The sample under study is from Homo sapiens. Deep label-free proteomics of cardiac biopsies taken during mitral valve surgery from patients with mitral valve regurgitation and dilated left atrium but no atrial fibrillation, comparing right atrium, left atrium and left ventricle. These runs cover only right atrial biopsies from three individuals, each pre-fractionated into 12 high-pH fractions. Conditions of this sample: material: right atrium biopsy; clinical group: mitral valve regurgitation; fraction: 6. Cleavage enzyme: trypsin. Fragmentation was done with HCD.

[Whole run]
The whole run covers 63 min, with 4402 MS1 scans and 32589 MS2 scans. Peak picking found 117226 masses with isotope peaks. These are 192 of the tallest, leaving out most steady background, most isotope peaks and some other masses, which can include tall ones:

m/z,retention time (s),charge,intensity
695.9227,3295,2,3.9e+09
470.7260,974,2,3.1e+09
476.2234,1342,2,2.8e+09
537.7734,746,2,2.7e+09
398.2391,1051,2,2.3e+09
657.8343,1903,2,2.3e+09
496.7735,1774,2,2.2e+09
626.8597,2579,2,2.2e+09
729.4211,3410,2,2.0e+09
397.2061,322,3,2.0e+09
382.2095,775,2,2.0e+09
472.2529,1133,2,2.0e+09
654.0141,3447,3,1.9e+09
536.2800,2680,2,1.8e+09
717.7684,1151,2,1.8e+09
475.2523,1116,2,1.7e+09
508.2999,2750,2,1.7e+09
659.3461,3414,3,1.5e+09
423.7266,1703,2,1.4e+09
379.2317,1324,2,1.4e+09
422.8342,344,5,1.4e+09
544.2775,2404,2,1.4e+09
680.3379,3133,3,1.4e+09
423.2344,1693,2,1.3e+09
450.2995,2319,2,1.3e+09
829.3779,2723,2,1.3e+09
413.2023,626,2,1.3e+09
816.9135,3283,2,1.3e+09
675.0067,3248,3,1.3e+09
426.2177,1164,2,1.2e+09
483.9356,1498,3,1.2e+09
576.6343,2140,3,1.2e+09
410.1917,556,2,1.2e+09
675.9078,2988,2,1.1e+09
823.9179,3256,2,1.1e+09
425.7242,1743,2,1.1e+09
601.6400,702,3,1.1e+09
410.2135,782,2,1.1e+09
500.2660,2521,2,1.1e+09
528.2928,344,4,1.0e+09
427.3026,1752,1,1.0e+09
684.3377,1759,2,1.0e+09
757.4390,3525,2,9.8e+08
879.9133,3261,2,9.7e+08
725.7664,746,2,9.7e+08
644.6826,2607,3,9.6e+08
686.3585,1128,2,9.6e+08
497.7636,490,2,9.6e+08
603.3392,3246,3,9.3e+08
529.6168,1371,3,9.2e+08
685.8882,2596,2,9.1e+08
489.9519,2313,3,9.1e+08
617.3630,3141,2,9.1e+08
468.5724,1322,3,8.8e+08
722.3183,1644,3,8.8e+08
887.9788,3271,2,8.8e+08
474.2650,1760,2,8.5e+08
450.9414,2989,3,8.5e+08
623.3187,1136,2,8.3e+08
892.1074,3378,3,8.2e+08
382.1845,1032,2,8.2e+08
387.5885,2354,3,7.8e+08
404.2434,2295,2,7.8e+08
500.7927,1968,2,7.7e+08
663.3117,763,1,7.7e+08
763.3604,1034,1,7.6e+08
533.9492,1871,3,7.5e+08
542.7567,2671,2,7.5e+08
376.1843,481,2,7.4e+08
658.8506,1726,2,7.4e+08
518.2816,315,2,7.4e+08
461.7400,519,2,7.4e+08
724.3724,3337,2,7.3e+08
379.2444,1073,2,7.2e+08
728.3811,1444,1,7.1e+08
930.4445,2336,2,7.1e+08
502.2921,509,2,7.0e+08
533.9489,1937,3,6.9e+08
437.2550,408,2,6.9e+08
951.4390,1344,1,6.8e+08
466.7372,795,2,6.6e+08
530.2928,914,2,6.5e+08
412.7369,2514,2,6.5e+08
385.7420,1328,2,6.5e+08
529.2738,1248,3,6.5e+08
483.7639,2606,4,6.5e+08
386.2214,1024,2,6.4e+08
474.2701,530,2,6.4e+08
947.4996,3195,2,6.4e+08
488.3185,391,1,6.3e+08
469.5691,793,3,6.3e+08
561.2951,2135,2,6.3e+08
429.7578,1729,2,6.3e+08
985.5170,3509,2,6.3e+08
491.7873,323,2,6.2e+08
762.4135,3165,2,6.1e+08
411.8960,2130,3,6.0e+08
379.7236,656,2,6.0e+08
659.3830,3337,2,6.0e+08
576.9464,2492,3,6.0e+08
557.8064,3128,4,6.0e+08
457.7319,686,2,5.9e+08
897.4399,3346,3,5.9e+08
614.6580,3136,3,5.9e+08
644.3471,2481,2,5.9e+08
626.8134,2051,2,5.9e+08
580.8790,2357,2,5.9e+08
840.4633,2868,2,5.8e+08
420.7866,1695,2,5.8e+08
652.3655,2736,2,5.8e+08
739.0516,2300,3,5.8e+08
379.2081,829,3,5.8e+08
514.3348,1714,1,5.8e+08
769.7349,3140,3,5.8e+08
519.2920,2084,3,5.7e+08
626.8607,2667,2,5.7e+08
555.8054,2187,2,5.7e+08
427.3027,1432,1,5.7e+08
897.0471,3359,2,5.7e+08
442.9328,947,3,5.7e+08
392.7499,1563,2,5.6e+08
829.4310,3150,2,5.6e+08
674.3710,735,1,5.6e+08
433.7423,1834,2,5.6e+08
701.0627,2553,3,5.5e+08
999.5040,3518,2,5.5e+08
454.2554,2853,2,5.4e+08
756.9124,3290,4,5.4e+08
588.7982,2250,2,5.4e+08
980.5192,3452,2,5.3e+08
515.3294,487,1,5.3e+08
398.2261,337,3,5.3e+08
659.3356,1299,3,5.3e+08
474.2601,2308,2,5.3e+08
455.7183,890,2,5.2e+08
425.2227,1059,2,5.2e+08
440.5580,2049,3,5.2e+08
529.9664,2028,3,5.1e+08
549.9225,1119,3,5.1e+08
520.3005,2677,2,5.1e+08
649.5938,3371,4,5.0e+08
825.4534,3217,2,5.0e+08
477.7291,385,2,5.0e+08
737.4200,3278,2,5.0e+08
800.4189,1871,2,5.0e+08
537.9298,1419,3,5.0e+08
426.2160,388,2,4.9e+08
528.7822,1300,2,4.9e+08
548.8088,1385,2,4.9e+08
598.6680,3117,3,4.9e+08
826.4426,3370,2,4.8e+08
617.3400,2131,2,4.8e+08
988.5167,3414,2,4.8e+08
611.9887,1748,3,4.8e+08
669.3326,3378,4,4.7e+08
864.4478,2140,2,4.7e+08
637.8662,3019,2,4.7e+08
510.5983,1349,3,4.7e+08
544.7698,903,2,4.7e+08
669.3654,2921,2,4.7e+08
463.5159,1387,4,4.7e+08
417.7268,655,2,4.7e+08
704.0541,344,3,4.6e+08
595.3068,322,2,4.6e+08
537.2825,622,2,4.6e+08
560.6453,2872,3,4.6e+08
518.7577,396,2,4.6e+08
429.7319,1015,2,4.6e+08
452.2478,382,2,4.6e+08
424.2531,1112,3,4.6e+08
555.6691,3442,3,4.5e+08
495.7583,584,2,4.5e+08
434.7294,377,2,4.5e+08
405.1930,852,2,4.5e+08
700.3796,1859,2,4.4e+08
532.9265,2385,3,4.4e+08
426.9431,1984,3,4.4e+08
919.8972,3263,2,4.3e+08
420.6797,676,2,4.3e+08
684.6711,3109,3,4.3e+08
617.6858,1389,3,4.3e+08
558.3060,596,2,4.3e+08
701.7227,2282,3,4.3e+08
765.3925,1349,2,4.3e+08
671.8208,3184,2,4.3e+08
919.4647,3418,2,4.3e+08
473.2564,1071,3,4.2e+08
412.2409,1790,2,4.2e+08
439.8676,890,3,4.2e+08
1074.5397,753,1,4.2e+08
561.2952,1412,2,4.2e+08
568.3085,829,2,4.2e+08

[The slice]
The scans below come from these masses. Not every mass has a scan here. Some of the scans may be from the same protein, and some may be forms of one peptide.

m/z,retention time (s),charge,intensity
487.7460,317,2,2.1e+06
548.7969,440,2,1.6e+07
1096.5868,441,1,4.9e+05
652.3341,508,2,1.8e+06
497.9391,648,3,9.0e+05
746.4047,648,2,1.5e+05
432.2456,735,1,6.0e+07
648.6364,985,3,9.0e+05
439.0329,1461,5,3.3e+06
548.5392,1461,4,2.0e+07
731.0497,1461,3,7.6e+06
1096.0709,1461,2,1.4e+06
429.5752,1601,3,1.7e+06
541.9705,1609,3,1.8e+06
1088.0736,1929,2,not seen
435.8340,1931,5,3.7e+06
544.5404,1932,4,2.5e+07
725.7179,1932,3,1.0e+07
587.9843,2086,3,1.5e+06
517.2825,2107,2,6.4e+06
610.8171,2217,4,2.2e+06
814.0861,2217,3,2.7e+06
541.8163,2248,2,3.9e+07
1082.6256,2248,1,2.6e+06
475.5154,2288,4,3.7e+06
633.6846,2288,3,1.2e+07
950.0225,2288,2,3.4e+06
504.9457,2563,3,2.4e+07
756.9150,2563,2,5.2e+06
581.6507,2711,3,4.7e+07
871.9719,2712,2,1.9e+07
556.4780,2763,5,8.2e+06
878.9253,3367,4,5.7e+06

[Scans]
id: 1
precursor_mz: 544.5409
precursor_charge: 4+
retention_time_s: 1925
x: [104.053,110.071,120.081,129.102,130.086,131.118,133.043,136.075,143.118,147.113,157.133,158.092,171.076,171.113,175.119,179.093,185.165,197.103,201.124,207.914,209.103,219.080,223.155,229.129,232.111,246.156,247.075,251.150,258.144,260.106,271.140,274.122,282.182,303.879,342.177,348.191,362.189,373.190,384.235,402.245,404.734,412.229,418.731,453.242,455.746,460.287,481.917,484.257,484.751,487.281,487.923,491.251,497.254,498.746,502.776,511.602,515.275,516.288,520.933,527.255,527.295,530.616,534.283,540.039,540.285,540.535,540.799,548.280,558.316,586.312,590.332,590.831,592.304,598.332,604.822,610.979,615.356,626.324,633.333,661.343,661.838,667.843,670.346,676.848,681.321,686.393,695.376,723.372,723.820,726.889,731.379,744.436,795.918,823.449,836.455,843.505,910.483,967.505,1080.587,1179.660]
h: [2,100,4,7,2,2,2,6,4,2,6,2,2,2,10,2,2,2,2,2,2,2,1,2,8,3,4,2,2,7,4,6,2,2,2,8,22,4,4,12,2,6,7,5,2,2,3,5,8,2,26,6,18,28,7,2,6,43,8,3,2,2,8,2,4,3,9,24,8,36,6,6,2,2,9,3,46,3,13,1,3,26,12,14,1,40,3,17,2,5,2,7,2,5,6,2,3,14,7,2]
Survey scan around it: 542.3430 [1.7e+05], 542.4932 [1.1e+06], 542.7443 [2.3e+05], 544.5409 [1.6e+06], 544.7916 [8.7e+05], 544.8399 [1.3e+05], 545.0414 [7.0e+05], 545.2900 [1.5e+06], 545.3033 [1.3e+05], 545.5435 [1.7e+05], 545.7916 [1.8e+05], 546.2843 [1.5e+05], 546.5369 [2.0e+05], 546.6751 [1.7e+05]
Best hit: RINMAHLC(cam)VIGSHAVNGVAR
Assignment confidence: confident
Matched peaks:
* 175.12 = y1
* 246.16 = y2
* 402.25 = y4
* 516.29 = y5
* 615.36 = y6
* 686.39 = y7
* 823.45 = y8
* 412.23 = y8^2+
* 910.48 = y9
* 455.75 = y9^2+
* 967.51 = y10
* 484.26 = y10^2+
* 1080.59 = y11
* 540.80 = y11^2+
* 1179.66 = y12
* 590.33 = y12^2+
* 670.35 = y13^2+
* 726.89 = y14^2+
* 530.62 = y15^3+
* 384.24 = b3
* 515.28 = b4
* 258.14 = b4^2+
* 586.31 = b5
* 723.37 = b6
* 362.19 = b6^2+
* 836.46 = b7
* 418.73 = b7^2+
* 498.75 = b8^2+
* 548.28 = b9^2+
* 604.82 = b10^2+
* 633.33 = b11^2+
* 676.85 = b12^2+
* 497.25 = b13^3+
* 520.93 = b14^3+
* 610.98 = b17^3+
* 158.09 = y1-17
* 229.13 = y2-17
* 598.33 = y6-17
* 661.34 = y13-18^2+
* 661.84 = y13-17^2+
* 667.84 = b12-18^2+
* 487.28 = a4
* 558.32 = a5
* 695.38 = a6
* 540.04 = precursor-18^4+
* 540.29 = precursor-17^4+
* 143.12 = int. IG-28
* 171.11 = int. IG
* 209.10 = int. AH
* 223.16 = int. HL-28
* 232.11 = int. C(cam)V-28
* 251.15 = int. HL
* 260.11 = int. C(cam)V
* 271.14 = int. VNG
* 274.12 = int. LC(cam)
* 342.18 = int. AVNG
* 373.19 = int. LC(cam)V
* 104.05 = imm(M)
* 110.07 = imm(H)
* 133.04 = imm(C(cam))
* 540.54 = precursor-17^4+ isotope
* 590.83 = y12^2+ isotope

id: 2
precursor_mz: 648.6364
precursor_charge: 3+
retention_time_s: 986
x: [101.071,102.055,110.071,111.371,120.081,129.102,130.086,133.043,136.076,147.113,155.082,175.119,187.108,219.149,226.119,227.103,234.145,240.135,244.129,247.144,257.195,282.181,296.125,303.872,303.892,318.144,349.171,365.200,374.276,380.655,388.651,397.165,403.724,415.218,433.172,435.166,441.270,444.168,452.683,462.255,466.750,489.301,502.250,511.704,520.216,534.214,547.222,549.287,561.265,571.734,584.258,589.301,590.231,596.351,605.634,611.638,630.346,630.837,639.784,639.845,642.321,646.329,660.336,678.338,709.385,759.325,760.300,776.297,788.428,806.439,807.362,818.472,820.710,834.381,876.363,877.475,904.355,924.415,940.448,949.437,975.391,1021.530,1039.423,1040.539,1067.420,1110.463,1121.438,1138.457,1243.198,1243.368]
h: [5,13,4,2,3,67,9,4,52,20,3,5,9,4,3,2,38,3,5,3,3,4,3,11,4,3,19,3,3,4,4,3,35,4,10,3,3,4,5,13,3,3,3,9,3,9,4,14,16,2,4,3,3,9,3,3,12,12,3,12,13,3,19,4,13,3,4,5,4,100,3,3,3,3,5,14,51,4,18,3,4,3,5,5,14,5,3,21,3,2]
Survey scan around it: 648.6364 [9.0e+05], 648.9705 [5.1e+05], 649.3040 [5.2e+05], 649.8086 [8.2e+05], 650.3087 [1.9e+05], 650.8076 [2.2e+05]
Best hit: GSC(cam)ERDAQYAPGYDKVK
Assignment confidence: confident
Matched peaks:
* 147.11 = y1
* 374.28 = y3
* 489.30 = y4
* 709.39 = y6
* 806.44 = y7
* 403.72 = y7^2+
* 877.48 = y8
* 1040.54 = y9
* 590.23 = b5
* 776.30 = b7
* 388.65 = b7^2+
* 904.36 = b8
* 452.68 = b8^2+
* 1067.42 = b9
* 534.21 = b9^2+
* 1138.46 = b10
* 129.10 = y1-18
* 130.09 = y1-17
* 788.43 = y7-18
* 444.17 = b8-17^2+
* 1121.44 = b10-17
* 876.36 = a8
* 1039.42 = a9
* 1110.46 = a10
* 155.08 = int. PG
* 226.12 = int. APG
* 244.13 = int. DK
* 318.14 = int. PGY
* 433.17 = int. PGYD
* 561.27 = int. PGYDK
* 660.34 = int. PGYDKV
* 101.07 = imm(Q)
* 102.06 = imm(E)
* 133.04 = imm(C(cam))
* 136.08 = imm(Y)

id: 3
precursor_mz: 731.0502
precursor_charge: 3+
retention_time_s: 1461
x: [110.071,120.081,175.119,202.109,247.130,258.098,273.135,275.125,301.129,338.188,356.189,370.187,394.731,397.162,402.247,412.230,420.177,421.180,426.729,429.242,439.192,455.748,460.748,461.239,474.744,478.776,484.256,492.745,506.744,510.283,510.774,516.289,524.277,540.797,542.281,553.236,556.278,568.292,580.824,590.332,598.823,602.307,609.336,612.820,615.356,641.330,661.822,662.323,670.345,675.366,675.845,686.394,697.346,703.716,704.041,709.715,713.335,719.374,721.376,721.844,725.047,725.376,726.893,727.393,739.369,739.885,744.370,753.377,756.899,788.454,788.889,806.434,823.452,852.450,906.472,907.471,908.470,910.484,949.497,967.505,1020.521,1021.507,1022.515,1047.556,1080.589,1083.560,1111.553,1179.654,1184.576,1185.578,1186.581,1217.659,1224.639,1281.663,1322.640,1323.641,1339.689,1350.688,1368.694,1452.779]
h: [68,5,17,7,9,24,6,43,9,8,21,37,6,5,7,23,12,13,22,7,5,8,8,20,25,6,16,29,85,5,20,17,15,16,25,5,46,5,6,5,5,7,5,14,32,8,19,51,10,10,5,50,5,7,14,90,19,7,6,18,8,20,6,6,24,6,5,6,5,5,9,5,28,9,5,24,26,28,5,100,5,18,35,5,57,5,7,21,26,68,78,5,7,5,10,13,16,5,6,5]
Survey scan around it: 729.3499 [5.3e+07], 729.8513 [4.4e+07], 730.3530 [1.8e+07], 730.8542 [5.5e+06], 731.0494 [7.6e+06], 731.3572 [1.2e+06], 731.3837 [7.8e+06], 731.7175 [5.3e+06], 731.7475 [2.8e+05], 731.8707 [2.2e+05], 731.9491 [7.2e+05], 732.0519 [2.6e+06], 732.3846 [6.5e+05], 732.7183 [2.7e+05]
Relative to scan 1, the neutral mass is about 15.99 Da heavier. Shared peaks include scan 1's y10, y10^2+, y11, y11^2+, y12, y12^2+, y13^2+ and y14^2+. Moved by the same mass, divided by the ion's charge: that scan's b5 to 602.31, b6 to 739.37, b6^2+ to 370.19, b7 to 852.45, b7^2+ to 426.73.
Best hit: RINM(ox)AHLC(cam)VIGSHAVNGVAR
Assignment confidence: confident
Matched peaks:
* 175.12 = y1
* 402.25 = y4
* 516.29 = y5
* 615.36 = y6
* 686.39 = y7
* 823.45 = y8
* 412.23 = y8^2+
* 910.48 = y9
* 455.75 = y9^2+
* 967.51 = y10
* 484.26 = y10^2+
* 1080.59 = y11
* 540.80 = y11^2+
* 1179.65 = y12
* 590.33 = y12^2+
* 1339.69 = y13
* 670.35 = y13^2+
* 1452.78 = y14
* 726.89 = y14^2+
* 602.31 = b5
* 739.37 = b6
* 370.19 = b6^2+
* 852.45 = b7
* 426.73 = b7^2+
* 506.74 = b8^2+
* 1111.55 = b9
* 556.28 = b9^2+
* 1224.64 = b10
* 612.82 = b10^2+
* 1281.66 = b11
* 641.33 = b11^2+
* 1368.69 = b12
* 753.38 = b13^2+
* 788.89 = b14^2+
* 806.43 = y8-17
* 949.50 = y10-18
* 675.37 = b6-64
* 788.45 = b7-64
* 1047.56 = b9-64
* 1217.66 = b11-64
* 675.85 = b12-18^2+
* 744.37 = b13-18^2+
* 1083.56 = a9
* 709.72 = precursor-64^3+
* 725.05 = precursor-18^3+
* 725.38 = precursor-17^3+
* 110.07 = imm(H)
* 727.39 = y14^2+ isotope

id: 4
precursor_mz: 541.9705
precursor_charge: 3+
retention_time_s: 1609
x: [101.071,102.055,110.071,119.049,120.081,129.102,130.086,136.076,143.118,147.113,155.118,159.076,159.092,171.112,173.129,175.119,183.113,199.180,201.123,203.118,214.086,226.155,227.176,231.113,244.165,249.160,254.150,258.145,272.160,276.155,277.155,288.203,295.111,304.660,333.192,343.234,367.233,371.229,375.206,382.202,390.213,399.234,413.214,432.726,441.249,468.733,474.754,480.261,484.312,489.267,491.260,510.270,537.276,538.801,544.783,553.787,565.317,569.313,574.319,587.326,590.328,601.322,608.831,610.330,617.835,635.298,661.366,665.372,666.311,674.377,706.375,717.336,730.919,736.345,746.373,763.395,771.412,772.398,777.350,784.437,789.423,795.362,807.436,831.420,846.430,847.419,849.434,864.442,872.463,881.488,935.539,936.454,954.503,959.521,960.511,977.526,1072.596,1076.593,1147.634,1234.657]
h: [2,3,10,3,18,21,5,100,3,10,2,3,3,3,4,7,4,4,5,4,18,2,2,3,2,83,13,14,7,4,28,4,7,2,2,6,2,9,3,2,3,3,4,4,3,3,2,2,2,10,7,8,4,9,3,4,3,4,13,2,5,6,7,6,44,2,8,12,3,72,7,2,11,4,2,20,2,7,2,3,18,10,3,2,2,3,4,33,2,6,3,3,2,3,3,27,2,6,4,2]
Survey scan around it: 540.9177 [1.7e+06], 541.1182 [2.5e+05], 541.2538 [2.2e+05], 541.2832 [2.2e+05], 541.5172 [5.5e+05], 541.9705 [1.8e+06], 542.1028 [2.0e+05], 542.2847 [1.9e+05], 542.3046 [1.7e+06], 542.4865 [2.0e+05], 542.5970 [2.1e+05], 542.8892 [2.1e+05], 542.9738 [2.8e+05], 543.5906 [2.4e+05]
Best hit: YLLSAVLTGHRHEK
Assignment confidence: confident
Matched peaks:
* 147.11 = y1
* 276.16 = y2
* 413.21 = y3
* 569.31 = y4
* 706.38 = y5
* 763.40 = y6
* 382.20 = y6^2+
* 864.44 = y7
* 432.73 = y7^2+
* 977.53 = y8
* 489.27 = y8^2+
* 1076.59 = y9
* 538.80 = y9^2+
* 1147.63 = y10
* 574.32 = y10^2+
* 1234.66 = y11
* 617.84 = y11^2+
* 674.38 = y12^2+
* 730.92 = y13^2+
* 277.16 = b2
* 129.10 = y1-18
* 130.09 = y1-17
* 258.15 = y2-18
* 746.37 = y6-17
* 846.43 = y7-18
* 847.42 = y7-17
* 959.52 = y8-18
* 480.26 = y8-18^2+
* 565.32 = y10-18^2+
* 608.83 = y11-18^2+
* 665.37 = y12-18^2+
* 249.16 = a2
* 143.12 = int. AV-28
* 159.08 = int. SA
* 171.11 = int. AV
* 173.13 = int. LS-28
* 183.11 = int. LS-18
* 199.18 = int. LL-28
* 201.12 = int. LS
* 227.18 = int. LL
* 254.15 = int. LSA-18
* 272.16 = int. LSA
* 371.23 = int. LSAV
* 102.06 = imm(E)
* 110.07 = imm(H)
* 136.08 = imm(Y)

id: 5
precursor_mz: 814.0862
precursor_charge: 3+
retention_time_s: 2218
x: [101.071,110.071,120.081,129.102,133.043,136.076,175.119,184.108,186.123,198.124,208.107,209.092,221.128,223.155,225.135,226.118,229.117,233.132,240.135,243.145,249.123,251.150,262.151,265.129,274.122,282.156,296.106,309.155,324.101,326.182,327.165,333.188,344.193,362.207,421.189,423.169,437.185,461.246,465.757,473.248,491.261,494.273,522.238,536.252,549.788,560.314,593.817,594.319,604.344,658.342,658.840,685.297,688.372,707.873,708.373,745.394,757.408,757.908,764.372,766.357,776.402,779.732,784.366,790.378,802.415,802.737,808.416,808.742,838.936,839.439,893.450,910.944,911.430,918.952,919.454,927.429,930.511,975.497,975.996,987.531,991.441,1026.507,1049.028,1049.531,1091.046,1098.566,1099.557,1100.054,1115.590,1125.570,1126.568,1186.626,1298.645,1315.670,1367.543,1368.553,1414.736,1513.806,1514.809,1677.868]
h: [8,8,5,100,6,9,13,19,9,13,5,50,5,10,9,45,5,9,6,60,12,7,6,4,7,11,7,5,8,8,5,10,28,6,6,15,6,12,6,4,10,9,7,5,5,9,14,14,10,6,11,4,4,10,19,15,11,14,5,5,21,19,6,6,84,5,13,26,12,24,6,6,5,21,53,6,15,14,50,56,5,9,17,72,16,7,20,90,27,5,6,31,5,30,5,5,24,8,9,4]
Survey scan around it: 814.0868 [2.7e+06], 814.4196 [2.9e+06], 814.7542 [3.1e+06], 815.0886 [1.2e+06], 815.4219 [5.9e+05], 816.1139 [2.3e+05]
Best hit: NKTFLC(cam)YVVEAQGKGGQVQASR
Assignment confidence: confident
Matched peaks:
* 175.12 = y1
* 262.15 = y2
* 333.19 = y3
* 461.25 = y4
* 560.31 = y5
* 688.37 = y6
* 745.39 = y7
* 802.42 = y8
* 930.51 = y9
* 465.76 = y9^2+
* 987.53 = y10
* 494.27 = y10^2+
* 1115.59 = y11
* 1186.63 = y12
* 593.82 = y12^2+
* 1315.67 = y13
* 658.34 = y13^2+
* 1414.74 = y14
* 707.87 = y14^2+
* 1513.81 = y15
* 757.41 = y15^2+
* 838.94 = y16^2+
* 918.95 = y17^2+
* 975.50 = y18^2+
* 1049.03 = y19^2+
* 1099.56 = y20^2+
* 243.15 = b2
* 344.19 = b3
* 491.26 = b4
* 604.34 = b5
* 764.37 = b6
* 927.43 = b7
* 1026.51 = b8
* 1125.57 = b9
* 1098.57 = y11-17
* 549.79 = y11-17^2+
* 1298.65 = y13-17
* 1091.05 = y20-17^2+
* 225.14 = b2-18
* 226.12 = b2-17
* 326.18 = b3-18
* 327.17 = b3-17
* 473.25 = b4-18
* 808.42 = precursor-17^3+
* 186.12 = int. GK
* 221.13 = int. TF-28
* 229.12 = int. VE
* 249.12 = int. TF
* 274.12 = int. LC(cam)
* 296.11 = int. C(cam)Y-28
* 324.10 = int. C(cam)Y
* 362.21 = int. TFL
* 421.19 = int. FLC(cam)
* 423.17 = int. C(cam)YV
* 437.19 = int. LC(cam)Y
* 522.24 = int. TFLC(cam)
* 536.25 = int. LC(cam)YV
* 101.07 = imm(Q)
* 120.08 = imm(F)
* 133.04 = imm(C(cam))
* 136.08 = imm(Y)
* 594.32 = y12^2+ isotope
* 757.91 = y15^2+ isotope
* 1126.57 = b9 isotope
* 1514.81 = y15 isotope

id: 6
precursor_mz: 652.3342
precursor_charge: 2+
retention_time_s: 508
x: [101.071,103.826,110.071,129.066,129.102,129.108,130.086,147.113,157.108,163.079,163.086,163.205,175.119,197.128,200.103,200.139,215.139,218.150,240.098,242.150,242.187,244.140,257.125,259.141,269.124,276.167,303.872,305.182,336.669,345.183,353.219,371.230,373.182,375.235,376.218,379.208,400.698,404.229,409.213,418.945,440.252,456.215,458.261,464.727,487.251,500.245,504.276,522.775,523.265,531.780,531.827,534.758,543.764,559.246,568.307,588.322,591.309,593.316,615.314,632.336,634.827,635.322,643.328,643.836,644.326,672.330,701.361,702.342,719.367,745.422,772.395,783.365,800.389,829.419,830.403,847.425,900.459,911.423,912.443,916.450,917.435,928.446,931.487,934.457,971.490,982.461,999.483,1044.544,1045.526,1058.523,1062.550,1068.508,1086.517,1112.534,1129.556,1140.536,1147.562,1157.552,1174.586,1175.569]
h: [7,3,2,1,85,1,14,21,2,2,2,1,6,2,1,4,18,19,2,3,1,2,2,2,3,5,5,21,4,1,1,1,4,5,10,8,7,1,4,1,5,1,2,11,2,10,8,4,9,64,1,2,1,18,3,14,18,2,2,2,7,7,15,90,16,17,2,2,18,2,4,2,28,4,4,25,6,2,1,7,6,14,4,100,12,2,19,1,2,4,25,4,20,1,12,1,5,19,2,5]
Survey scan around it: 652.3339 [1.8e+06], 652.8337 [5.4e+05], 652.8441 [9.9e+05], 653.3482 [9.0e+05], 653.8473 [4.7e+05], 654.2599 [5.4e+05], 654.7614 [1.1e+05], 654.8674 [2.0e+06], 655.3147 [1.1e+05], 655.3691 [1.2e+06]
Best hit: RSEGELQQASAK
Assignment confidence: confident
Matched peaks:
* 147.11 = y1
* 218.15 = y2
* 305.18 = y3
* 376.22 = y4
* 504.28 = y5
* 632.34 = y6
* 745.42 = y7
* 931.49 = y9
* 1147.56 = y11
* 244.14 = b2
* 373.18 = b3
* 559.25 = b5
* 672.33 = b6
* 336.67 = b6^2+
* 800.39 = b7
* 400.70 = b7^2+
* 928.45 = b8
* 464.73 = b8^2+
* 999.48 = b9
* 500.25 = b9^2+
* 1086.52 = b10
* 543.76 = b10^2+
* 1157.55 = b11
* 129.10 = y1-18
* 130.09 = y1-17
* 200.14 = y2-18
* 487.25 = y5-17
* 615.31 = y6-17
* 1129.56 = y11-18
* 783.37 = b7-17
* 911.42 = b8-17
* 456.22 = b8-17^2+
* 982.46 = b9-17
* 1068.51 = b10-18
* 534.76 = b10-18^2+
* 1140.54 = b11-17
* 345.18 = a3
* 772.40 = a7
* 971.49 = a9
* 1058.52 = a10
* 643.33 = precursor-18^2+
* 101.07 = imm(Q)

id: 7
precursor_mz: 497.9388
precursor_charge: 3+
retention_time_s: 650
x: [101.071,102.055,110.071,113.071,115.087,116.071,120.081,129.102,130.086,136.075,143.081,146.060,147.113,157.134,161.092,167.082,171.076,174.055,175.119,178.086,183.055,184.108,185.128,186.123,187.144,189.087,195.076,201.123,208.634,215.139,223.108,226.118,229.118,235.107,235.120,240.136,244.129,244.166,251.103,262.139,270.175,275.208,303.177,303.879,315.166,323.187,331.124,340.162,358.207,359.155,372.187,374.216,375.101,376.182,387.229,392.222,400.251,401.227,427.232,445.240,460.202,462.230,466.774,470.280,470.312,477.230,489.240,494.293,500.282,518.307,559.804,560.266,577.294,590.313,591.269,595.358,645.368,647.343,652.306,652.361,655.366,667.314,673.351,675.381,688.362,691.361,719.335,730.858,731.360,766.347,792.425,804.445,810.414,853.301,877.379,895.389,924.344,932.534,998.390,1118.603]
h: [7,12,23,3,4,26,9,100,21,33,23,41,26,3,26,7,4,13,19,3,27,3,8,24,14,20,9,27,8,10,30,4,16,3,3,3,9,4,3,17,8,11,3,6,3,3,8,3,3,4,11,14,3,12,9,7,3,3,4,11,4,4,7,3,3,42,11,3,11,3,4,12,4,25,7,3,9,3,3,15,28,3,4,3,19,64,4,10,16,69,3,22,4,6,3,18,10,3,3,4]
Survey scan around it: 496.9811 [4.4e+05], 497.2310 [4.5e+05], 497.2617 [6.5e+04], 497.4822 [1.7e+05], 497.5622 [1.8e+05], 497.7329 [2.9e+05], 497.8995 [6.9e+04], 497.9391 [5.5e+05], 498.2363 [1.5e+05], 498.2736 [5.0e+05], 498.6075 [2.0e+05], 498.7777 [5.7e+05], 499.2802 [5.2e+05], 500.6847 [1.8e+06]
Best hit: STGKAN(deam)KITITNDK
Assignment confidence: confident
Matched peaks:
* 147.11 = y1
* 262.14 = y2
* 376.18 = y3
* 477.23 = y4
* 590.31 = y5
* 691.36 = y6
* 804.45 = y7
* 932.53 = y8
* 466.77 = y8^2+
* 1118.60 = y10
* 559.80 = y10^2+
* 652.36 = y12^2+
* 189.09 = b2
* 445.24 = b5
* 560.27 = b6
* 688.36 = b7
* 401.23 = b8^2+
* 673.35 = b13^2+
* 129.10 = y1-18
* 130.09 = y1-17
* 244.13 = y2-18
* 359.16 = y3-17
* 460.20 = y4-17
* 171.08 = b2-18
* 427.23 = b5-18
* 392.22 = b8-18^2+
* 161.09 = a2
* 315.17 = int. KAN(deam)
* 331.12 = int. TND
* 358.21 = int. TGKA
* 372.19 = int. GKAN(deam)

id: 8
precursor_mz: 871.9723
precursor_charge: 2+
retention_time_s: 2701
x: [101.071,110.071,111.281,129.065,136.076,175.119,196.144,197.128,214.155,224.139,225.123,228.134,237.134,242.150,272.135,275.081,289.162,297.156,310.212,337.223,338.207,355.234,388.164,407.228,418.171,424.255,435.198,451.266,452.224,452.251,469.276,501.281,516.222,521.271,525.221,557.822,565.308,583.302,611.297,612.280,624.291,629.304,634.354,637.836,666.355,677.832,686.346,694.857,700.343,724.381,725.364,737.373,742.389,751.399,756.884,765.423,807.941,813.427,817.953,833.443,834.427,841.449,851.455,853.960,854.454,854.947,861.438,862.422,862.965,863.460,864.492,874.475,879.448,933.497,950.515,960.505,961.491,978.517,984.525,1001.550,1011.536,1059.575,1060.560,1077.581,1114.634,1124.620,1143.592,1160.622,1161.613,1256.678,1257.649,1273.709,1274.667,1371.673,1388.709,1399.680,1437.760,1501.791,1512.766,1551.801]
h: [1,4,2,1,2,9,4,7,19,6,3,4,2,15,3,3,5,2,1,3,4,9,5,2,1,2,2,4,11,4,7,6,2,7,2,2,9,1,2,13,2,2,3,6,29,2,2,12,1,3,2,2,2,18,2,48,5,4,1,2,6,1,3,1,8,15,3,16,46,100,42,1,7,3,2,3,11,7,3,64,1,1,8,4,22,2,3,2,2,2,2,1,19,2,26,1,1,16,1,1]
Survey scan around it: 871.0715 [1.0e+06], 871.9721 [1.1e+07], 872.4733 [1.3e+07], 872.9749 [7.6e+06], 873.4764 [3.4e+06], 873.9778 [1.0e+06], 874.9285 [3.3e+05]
Best hit: QLLNC(cam)LHVVTLYNR
Assignment confidence: confident
Matched peaks:
* 175.12 = y1
* 289.16 = y2
* 452.22 = y3
* 565.31 = y4
* 666.36 = y5
* 765.42 = y6
* 864.49 = y7
* 1001.55 = y8
* 501.28 = y8^2+
* 1114.63 = y9
* 557.82 = y9^2+
* 1274.67 = y10
* 637.84 = y10^2+
* 1388.71 = y11
* 694.86 = y11^2+
* 1501.79 = y12
* 751.40 = y12^2+
* 807.94 = y13^2+
* 242.15 = b2
* 355.23 = b3
* 469.28 = b4
* 629.30 = b5
* 742.39 = b6
* 879.45 = b7
* 978.52 = b8
* 1077.58 = b9
* 272.14 = y2-17
* 435.20 = y3-17
* 984.53 = y8-17
* 1257.65 = y10-17
* 1371.67 = y11-17
* 686.35 = y11-17^2+
* 224.14 = b2-18
* 225.12 = b2-17
* 337.22 = b3-18
* 338.21 = b3-17
* 451.27 = b4-18
* 452.25 = b4-17
* 611.30 = b5-18
* 612.28 = b5-17
* 724.38 = b6-18
* 725.36 = b6-17
* 861.44 = b7-18
* 862.42 = b7-17
* 960.51 = b8-18
* 961.49 = b8-17
* 1059.58 = b9-18
* 1060.56 = b9-17
* 1160.62 = b10-18
* 1161.61 = b10-17
* 1273.71 = b11-18
* 1437.76 = b12-17
* 1551.80 = b13-17
* 101.07 = a1
* 214.16 = a2
* 851.46 = a7
* 950.52 = a8
* 862.97 = precursor-18^2+
* 863.46 = precursor-17^2+
* 228.13 = int. LN
* 237.13 = int. HV
* 275.08 = int. NC(cam)
* 388.16 = int. LNC(cam)
* 525.22 = int. NC(cam)LH
* 110.07 = imm(H)
* 136.08 = imm(Y)

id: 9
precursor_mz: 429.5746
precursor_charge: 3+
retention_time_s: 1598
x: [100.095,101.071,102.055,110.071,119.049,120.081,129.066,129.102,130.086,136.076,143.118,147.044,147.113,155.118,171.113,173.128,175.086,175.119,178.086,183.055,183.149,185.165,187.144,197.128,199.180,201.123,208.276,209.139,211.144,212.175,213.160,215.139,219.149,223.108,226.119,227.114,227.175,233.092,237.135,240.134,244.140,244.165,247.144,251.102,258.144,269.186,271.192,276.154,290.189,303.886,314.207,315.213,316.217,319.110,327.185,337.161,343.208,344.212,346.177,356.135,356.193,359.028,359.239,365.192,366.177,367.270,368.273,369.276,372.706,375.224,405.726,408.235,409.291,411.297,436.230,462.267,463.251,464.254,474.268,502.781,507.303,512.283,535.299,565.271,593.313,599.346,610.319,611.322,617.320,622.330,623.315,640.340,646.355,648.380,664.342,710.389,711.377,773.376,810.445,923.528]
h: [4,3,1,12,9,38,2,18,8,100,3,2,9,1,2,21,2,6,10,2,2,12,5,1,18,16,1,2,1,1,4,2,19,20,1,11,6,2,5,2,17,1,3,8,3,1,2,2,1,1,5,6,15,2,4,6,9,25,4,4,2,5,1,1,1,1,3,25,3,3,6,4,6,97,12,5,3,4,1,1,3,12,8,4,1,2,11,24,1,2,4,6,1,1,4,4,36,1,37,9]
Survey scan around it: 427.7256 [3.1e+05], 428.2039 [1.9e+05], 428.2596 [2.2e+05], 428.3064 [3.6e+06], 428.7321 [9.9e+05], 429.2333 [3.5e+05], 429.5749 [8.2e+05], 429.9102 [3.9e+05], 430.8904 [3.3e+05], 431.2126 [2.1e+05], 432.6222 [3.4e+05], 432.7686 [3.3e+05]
Best hit: YSLIVAQHVEK
Assignment confidence: confident
Matched peaks:
* 147.11 = y1
* 276.15 = y2
* 375.22 = y3
* 512.28 = y4
* 640.34 = y5
* 711.38 = y6
* 356.19 = y6^2+
* 810.45 = y7
* 405.73 = y7^2+
* 923.53 = y8
* 462.27 = y8^2+
* 251.10 = b2
* 129.10 = y1-18
* 130.09 = y1-17
* 258.14 = y2-18
* 622.33 = y5-18
* 623.32 = y5-17
* 233.09 = b2-18
* 346.18 = b3-18
* 223.11 = a2
* 314.21 = int. SLI
* 337.16 = int. AQH
* 365.19 = int. QHV
* 366.18 = int. HVE
* 436.23 = int. VAQH
* 101.07 = imm(Q)
* 102.06 = imm(E)
* 110.07 = imm(H)
* 136.08 = imm(Y)

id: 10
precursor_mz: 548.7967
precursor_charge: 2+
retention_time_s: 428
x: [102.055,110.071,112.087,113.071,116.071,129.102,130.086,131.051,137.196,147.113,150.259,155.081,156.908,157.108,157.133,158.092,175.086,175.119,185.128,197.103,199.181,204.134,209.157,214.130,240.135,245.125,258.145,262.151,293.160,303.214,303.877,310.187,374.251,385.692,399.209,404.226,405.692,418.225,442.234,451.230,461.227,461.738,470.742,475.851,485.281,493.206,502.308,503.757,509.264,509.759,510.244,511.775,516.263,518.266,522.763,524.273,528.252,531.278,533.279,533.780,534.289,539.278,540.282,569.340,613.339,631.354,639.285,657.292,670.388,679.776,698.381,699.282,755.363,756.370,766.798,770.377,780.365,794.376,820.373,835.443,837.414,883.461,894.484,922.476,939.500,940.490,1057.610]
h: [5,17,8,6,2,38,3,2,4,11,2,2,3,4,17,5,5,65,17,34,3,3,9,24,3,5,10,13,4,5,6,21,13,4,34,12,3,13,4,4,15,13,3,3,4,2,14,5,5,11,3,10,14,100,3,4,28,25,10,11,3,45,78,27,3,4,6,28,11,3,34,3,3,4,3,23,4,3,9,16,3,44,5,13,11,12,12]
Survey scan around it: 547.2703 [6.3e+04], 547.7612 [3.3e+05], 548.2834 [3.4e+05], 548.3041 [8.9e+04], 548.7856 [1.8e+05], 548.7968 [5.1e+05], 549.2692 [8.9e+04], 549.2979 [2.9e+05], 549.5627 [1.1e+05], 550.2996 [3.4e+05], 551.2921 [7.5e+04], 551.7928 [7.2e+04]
Best hit: GRLLEEHSR
Assignment confidence: confident
Matched peaks:
* 175.12 = y1
* 262.15 = y2
* 399.21 = y3
* 528.25 = y4
* 657.29 = y5
* 770.38 = y6
* 385.69 = y6^2+
* 883.46 = y7
* 442.23 = y7^2+
* 214.13 = b2
* 569.34 = b5
* 698.38 = b6
* 835.44 = b7
* 418.23 = b7^2+
* 922.48 = b8
* 461.74 = b8^2+
* 157.11 = y1-18
* 158.09 = y1-17
* 245.13 = y2-17
* 510.24 = y4-18
* 639.29 = y5-18
* 511.78 = y8-17^2+
* 197.10 = b2-17
* 310.19 = b3-17
* 670.39 = a6
* 894.48 = a8
* 540.28 = precursor-17^2+
* 102.06 = imm(E)
* 110.07 = imm(H)
* 112.09 = imm(R-17)

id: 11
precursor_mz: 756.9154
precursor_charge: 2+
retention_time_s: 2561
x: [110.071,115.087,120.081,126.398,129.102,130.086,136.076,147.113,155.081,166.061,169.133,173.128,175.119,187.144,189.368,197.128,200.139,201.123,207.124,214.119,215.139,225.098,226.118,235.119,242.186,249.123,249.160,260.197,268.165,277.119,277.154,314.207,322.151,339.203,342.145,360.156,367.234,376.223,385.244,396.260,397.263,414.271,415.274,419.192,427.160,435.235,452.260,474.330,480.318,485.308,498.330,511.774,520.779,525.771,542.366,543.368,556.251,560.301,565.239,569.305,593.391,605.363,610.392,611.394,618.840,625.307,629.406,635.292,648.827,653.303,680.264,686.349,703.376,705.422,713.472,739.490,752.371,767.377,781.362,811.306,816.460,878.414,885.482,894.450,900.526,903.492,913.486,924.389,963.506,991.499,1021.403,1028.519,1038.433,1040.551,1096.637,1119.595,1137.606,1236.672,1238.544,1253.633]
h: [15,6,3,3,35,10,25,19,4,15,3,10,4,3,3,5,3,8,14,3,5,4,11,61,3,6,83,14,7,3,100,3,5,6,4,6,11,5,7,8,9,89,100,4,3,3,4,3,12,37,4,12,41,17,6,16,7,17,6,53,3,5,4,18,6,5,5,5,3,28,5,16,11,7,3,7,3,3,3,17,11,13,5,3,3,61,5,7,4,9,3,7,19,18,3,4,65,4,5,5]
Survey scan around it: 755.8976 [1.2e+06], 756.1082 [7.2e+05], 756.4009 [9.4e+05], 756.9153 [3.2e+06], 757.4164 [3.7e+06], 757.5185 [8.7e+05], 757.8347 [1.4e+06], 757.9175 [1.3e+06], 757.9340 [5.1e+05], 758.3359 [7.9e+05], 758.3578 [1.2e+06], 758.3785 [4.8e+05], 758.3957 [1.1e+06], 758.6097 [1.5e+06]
Best hit: LYVPHSLW(diox)PQIK
Assignment confidence: probable
Matched peaks:
* 147.11 = y1
* 260.20 = y2
* 485.31 = y4
* 703.38 = y5
* 816.46 = y6
* 903.49 = y7
* 1040.55 = y8
* 520.78 = y8^2+
* 1137.61 = y9
* 569.31 = y9^2+
* 1236.67 = y10
* 618.84 = y10^2+
* 277.15 = b2
* 376.22 = b3
* 1028.52 = b8
* 1253.63 = b10
* 129.10 = y1-18
* 130.09 = y1-17
* 242.19 = y2-18
* 686.35 = y5-17
* 885.48 = y7-18
* 511.77 = y8-18^2+
* 1119.60 = y9-18
* 560.30 = y9-18^2+
* 249.16 = a2
* 169.13 = int. VP-28
* 173.13 = int. SL-28
* 197.13 = int. VP
* 201.12 = int. SL
* 207.12 = int. PH-28
* 225.10 = int. HS
* 226.12 = int. PQ
* 235.12 = int. PH
* 322.15 = int. PHS
* 339.20 = int. PQI
* 419.19 = int. SLW(diox)
* 435.24 = int. PHSL
* 556.25 = int. HSLW(diox)
* 653.30 = int. PHSLW(diox)
* 110.07 = imm(H)
* 136.08 = imm(Y)

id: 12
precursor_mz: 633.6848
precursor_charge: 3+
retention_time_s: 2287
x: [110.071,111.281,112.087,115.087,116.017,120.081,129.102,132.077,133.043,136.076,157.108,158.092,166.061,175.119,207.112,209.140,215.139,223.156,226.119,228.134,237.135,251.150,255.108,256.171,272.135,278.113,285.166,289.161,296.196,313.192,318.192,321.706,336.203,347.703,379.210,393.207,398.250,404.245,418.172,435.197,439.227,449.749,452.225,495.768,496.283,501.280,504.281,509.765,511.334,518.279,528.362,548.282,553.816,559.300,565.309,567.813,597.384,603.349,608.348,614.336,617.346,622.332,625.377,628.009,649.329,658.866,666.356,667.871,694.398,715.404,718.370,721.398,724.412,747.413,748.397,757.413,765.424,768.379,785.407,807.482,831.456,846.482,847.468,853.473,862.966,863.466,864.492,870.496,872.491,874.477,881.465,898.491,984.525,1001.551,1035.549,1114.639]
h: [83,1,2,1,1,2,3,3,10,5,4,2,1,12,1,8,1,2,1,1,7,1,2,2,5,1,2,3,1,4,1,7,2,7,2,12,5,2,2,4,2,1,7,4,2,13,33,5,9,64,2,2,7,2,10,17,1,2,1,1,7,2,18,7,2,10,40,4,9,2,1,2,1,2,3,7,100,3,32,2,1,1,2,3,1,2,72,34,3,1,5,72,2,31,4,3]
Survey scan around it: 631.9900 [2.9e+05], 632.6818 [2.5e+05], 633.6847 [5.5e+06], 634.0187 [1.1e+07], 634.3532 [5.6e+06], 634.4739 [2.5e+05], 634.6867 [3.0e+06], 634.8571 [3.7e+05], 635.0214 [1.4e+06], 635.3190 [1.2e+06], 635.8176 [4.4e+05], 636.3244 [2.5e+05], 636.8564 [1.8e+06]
Against scan 8, the neutral mass is about 156.10 Da heavier. Shared peaks include that scan's y3, y4, y5, y6, y7, y8, y8^2+ and y9. Shifted by that mass: scan 8's b2 to 398.25 (b3 here), b3 to 511.33 (b4 here), b4 to 625.38 (b5 here), b5 to 785.41 (b6 here), b6 to 898.49 (b7 here).
Best hit: RQLLNC(cam)LHVVTLYNR
Assignment confidence: confident
Matched peaks:
* 175.12 = y1
* 289.16 = y2
* 452.23 = y3
* 565.31 = y4
* 666.36 = y5
* 765.42 = y6
* 864.49 = y7
* 1001.55 = y8
* 501.28 = y8^2+
* 1114.64 = y9
* 285.17 = b2
* 398.25 = b3
* 511.33 = b4
* 256.17 = b4^2+
* 625.38 = b5
* 313.19 = b5^2+
* 785.41 = b6
* 393.21 = b6^2+
* 898.49 = b7
* 449.75 = b7^2+
* 1035.55 = b8
* 518.28 = b8^2+
* 567.81 = b9^2+
* 617.35 = b10^2+
* 667.87 = b11^2+
* 724.41 = b12^2+
* 862.97 = b14^2+
* 157.11 = y1-18
* 158.09 = y1-17
* 272.14 = y2-17
* 435.20 = y3-17
* 548.28 = y4-17
* 649.33 = y5-17
* 747.41 = y6-18
* 748.40 = y6-17
* 846.48 = y7-18
* 847.47 = y7-17
* 984.53 = y8-17
* 608.35 = b5-17
* 768.38 = b6-17
* 881.47 = b7-17
* 509.77 = b8-17^2+
* 559.30 = b9-17^2+
* 658.87 = b11-18^2+
* 715.40 = b12-18^2+
* 597.38 = a5
* 757.41 = a6
* 870.50 = a7
* 628.01 = precursor-17^3+
* 209.14 = int. HV-28
* 215.14 = int. TL
* 223.16 = int. LH-28
* 228.13 = int. LN
* 237.14 = int. HV
* 251.15 = int. LH
* 278.11 = int. YN
* 336.20 = int. HVV
* 110.07 = imm(H)
* 112.09 = imm(R-17)
* 133.04 = imm(C(cam))
* 136.08 = imm(Y)
* 863.47 = b14^2+ isotope

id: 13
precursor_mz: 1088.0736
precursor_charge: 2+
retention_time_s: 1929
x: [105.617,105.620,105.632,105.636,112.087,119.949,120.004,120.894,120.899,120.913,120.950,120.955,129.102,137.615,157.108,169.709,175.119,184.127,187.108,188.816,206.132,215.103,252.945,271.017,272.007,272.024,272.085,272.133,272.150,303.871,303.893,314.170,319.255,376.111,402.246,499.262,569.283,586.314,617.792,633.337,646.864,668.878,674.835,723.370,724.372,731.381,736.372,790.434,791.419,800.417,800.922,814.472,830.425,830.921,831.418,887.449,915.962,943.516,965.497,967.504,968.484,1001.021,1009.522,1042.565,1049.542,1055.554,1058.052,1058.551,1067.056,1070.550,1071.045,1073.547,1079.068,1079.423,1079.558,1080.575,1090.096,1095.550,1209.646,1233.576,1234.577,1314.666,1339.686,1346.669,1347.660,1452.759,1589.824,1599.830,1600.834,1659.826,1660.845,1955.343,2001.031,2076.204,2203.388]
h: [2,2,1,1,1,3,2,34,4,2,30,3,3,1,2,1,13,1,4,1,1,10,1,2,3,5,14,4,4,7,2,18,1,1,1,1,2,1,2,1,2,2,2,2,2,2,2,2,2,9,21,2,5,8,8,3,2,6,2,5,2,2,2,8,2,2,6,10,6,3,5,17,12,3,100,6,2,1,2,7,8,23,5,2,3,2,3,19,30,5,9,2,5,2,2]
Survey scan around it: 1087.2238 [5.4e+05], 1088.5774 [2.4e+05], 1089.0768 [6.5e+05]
Same neutral mass as scan 1, at another charge and at about the same time. Shared peaks include that scan's b5, b6, b11^2+, y1, y4, y10 and y11.
Best hit: RINMAHLC(cam)VIGSHAVNGVAR
Assignment confidence: confident
Matched peaks:
* 175.12 = y1
* 402.25 = y4
* 967.50 = y10
* 1080.58 = y11
* 1339.69 = y13
* 1452.76 = y14
* 1589.82 = y15
* 1660.85 = y16
* 586.31 = b5
* 723.37 = b6
* 1095.55 = b9
* 633.34 = b11^2+
* 1659.83 = b15
* 830.43 = b15^2+
* 887.45 = b16^2+
* 915.96 = b17^2+
* 965.50 = b18^2+
* 2001.03 = b19
* 1001.02 = b19^2+
* 157.11 = y1-18
* 499.26 = y5-17
* 569.28 = b5-17
* 736.37 = b13-18^2+
* 1079.07 = precursor-18^2+
* 1079.56 = precursor-17^2+
* 112.09 = imm(R-17)
* 830.92 = b15^2+ isotope
* 831.42 = b15^2+ 2nd isotope

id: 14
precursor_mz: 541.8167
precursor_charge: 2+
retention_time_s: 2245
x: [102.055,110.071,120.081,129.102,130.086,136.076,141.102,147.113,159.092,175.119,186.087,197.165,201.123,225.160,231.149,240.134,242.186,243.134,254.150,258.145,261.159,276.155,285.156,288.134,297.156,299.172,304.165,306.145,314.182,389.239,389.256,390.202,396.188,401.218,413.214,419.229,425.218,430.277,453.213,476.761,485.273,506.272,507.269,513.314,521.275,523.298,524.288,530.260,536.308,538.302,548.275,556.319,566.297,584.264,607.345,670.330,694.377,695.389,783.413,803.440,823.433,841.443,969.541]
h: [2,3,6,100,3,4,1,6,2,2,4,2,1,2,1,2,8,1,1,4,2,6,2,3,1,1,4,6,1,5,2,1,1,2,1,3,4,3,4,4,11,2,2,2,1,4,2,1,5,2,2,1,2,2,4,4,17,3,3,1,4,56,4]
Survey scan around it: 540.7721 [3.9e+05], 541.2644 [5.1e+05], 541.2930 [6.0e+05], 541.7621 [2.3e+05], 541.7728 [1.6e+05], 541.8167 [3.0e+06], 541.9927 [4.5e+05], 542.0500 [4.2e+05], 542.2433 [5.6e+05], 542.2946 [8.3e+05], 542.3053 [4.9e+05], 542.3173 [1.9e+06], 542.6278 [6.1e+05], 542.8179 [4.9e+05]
Best hit: LKFSAFLEK
Assignment confidence: confident
Matched peaks:
* 147.11 = y1
* 276.16 = y2
* 389.24 = y3
* 536.31 = y4
* 607.35 = y5
* 694.38 = y6
* 841.44 = y7
* 969.54 = y8
* 485.27 = y8^2+
* 242.19 = b2
* 389.26 = b3
* 129.10 = y1-18
* 130.09 = y1-17
* 258.15 = y2-18
* 823.43 = y7-18
* 476.76 = y8-17^2+
* 225.16 = b2-17
* 243.13 = int. LE
* 261.16 = int. FL
* 288.13 = int. FSA-18
* 306.15 = int. FSA
* 390.20 = int. FLE
* 419.23 = int. SAFL
* 453.21 = int. FSAF
* 102.06 = imm(E)
* 120.08 = imm(F)

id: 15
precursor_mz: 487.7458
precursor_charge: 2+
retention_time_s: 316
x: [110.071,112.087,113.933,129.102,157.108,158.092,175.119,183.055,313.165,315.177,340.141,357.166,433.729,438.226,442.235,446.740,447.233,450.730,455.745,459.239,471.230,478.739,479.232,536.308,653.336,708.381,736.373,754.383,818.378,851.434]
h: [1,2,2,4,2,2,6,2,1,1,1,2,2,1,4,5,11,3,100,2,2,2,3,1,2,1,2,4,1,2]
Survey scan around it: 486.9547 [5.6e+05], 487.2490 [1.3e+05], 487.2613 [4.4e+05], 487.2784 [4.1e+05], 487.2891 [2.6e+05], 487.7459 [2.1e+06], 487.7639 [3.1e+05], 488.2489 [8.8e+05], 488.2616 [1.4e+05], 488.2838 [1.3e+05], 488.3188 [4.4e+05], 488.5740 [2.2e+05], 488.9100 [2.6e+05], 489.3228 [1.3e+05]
Best hit: RTGPPM(ox)GSR
Assignment confidence: probable
Matched peaks:
* 175.12 = y1
* 818.38 = y8
* 315.18 = b3
* 157.11 = y1-18
* 158.09 = y1-17
* 653.34 = y7-64
* 754.38 = y8-64
* 736.37 = b8-64
* 455.75 = precursor-64^2+
* 478.74 = precursor-18^2+
* 479.23 = precursor-17^2+
* 112.09 = imm(R-17)

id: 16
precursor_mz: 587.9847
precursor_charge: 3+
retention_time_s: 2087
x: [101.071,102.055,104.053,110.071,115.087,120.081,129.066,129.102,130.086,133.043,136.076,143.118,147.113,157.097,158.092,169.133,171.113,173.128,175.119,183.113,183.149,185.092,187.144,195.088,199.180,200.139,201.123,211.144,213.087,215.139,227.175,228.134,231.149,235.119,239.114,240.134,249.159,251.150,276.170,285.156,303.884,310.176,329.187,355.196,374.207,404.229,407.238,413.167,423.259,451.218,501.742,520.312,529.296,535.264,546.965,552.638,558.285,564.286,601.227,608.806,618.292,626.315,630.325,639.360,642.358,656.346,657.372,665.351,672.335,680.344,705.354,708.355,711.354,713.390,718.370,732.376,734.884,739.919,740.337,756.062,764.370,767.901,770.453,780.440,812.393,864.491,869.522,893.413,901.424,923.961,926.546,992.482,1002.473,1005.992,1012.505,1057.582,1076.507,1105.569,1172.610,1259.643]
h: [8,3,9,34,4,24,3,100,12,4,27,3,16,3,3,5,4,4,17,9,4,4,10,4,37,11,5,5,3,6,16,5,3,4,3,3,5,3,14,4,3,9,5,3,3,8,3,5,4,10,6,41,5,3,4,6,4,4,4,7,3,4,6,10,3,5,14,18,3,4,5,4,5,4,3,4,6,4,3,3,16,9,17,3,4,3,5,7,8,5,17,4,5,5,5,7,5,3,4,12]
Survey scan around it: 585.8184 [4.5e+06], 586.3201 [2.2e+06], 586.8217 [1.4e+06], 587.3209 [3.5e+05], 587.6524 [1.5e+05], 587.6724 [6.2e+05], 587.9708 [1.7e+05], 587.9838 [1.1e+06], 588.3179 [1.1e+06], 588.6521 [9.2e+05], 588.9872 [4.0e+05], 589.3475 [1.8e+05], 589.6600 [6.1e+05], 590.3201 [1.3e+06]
Best hit: FKQVSDMGVIHPLYK
Assignment confidence: confident
Matched peaks:
* 147.11 = y1
* 310.18 = y2
* 423.26 = y3
* 520.31 = y4
* 657.37 = y5
* 329.19 = y5^2+
* 770.45 = y6
* 869.52 = y7
* 926.55 = y8
* 1057.58 = y9
* 529.30 = y9^2+
* 1172.61 = y10
* 1259.64 = y11
* 630.33 = y11^2+
* 276.17 = b2
* 404.23 = b3
* 705.35 = b6
* 893.41 = b8
* 992.48 = b9
* 1105.57 = b10
* 129.10 = y1-18
* 130.09 = y1-17
* 734.88 = y13-18^2+
* 718.37 = b13-17^2+
* 374.21 = int. PLY
* 407.24 = int. GVIH
* 101.07 = imm(Q)
* 104.05 = imm(M)
* 110.07 = imm(H)
* 120.08 = imm(F)
* 136.08 = imm(Y)

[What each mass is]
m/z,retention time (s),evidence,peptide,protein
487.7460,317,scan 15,RTGPPM(ox)GSR,EIF4H
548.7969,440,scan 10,GRLLEEHSR,ALDH4A1
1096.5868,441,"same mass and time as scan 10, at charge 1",GRLLEEHSR,ALDH4A1
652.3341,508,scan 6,RSEGELQQASAK,GOLGA4
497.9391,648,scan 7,STGKAN(deam)KITITNDK,HSPA1A (or a close relative)
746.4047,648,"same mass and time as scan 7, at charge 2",STGKAN(deam)KITITNDK,HSPA1A (or a close relative)
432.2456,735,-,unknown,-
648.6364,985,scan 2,GSC(cam)ERDAQYAPGYDKVK,CFB
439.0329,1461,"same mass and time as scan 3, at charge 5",RINM(ox)AHLC(cam)VIGSHAVNGVAR,PYGB
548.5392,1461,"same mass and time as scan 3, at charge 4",RINM(ox)AHLC(cam)VIGSHAVNGVAR,PYGB
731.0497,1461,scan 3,RINM(ox)AHLC(cam)VIGSHAVNGVAR,PYGB
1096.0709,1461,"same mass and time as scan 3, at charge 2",RINM(ox)AHLC(cam)VIGSHAVNGVAR,PYGB
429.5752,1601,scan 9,YSLIVAQHVEK,GOLGA4
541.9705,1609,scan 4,YLLSAVLTGHRHEK,EMILIN1
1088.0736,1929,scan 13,RINMAHLC(cam)VIGSHAVNGVAR,PYGB
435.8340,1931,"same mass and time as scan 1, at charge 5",RINMAHLC(cam)VIGSHAVNGVAR,PYGB
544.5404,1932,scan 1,RINMAHLC(cam)VIGSHAVNGVAR,PYGB
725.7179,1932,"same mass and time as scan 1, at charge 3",RINMAHLC(cam)VIGSHAVNGVAR,PYGB
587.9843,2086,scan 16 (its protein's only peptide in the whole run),FKQVSDMGVIHPLYK,SGCB (rests on one peptide)
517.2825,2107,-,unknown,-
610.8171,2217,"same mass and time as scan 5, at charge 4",NKTFLC(cam)YVVEAQGKGGQVQASR,APOBEC2
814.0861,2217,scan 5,NKTFLC(cam)YVVEAQGKGGQVQASR,APOBEC2
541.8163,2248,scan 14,LKFSAFLEK,PYGB
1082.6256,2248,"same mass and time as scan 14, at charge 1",LKFSAFLEK,PYGB
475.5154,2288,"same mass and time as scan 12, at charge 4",RQLLNC(cam)LHVVTLYNR,PYGB
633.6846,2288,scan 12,RQLLNC(cam)LHVVTLYNR,PYGB
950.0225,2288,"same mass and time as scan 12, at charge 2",RQLLNC(cam)LHVVTLYNR,PYGB
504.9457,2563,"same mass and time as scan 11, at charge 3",LYVPHSLW(diox)PQIK,ALDH4A1
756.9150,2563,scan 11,LYVPHSLW(diox)PQIK,ALDH4A1
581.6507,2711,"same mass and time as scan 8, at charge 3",QLLNC(cam)LHVVTLYNR,PYGB
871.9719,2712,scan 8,QLLNC(cam)LHVVTLYNR,PYGB
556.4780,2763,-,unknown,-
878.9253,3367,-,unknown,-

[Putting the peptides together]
- Scans 1, 3, 8, 12, 13 and 14: 4 peptides of Glycogen phosphorylase, brain form (PYGB, P11216). These scans cover residues 439-458, 544-552 and 576-590 of its 843 residues.
- Scans 6 and 9: 2 peptides of Golgin subfamily A member 4 (GOLGA4, Q13439). These scans cover residues 788-799 and 1808-1818 of its 2230 residues.
- Scans 10 and 11: 2 peptides of Delta-1-pyrroline-5-carboxylate dehydrogenase, mitochondrial (ALDH4A1, P30038). These scans cover residues 354-374 of its 563 residues.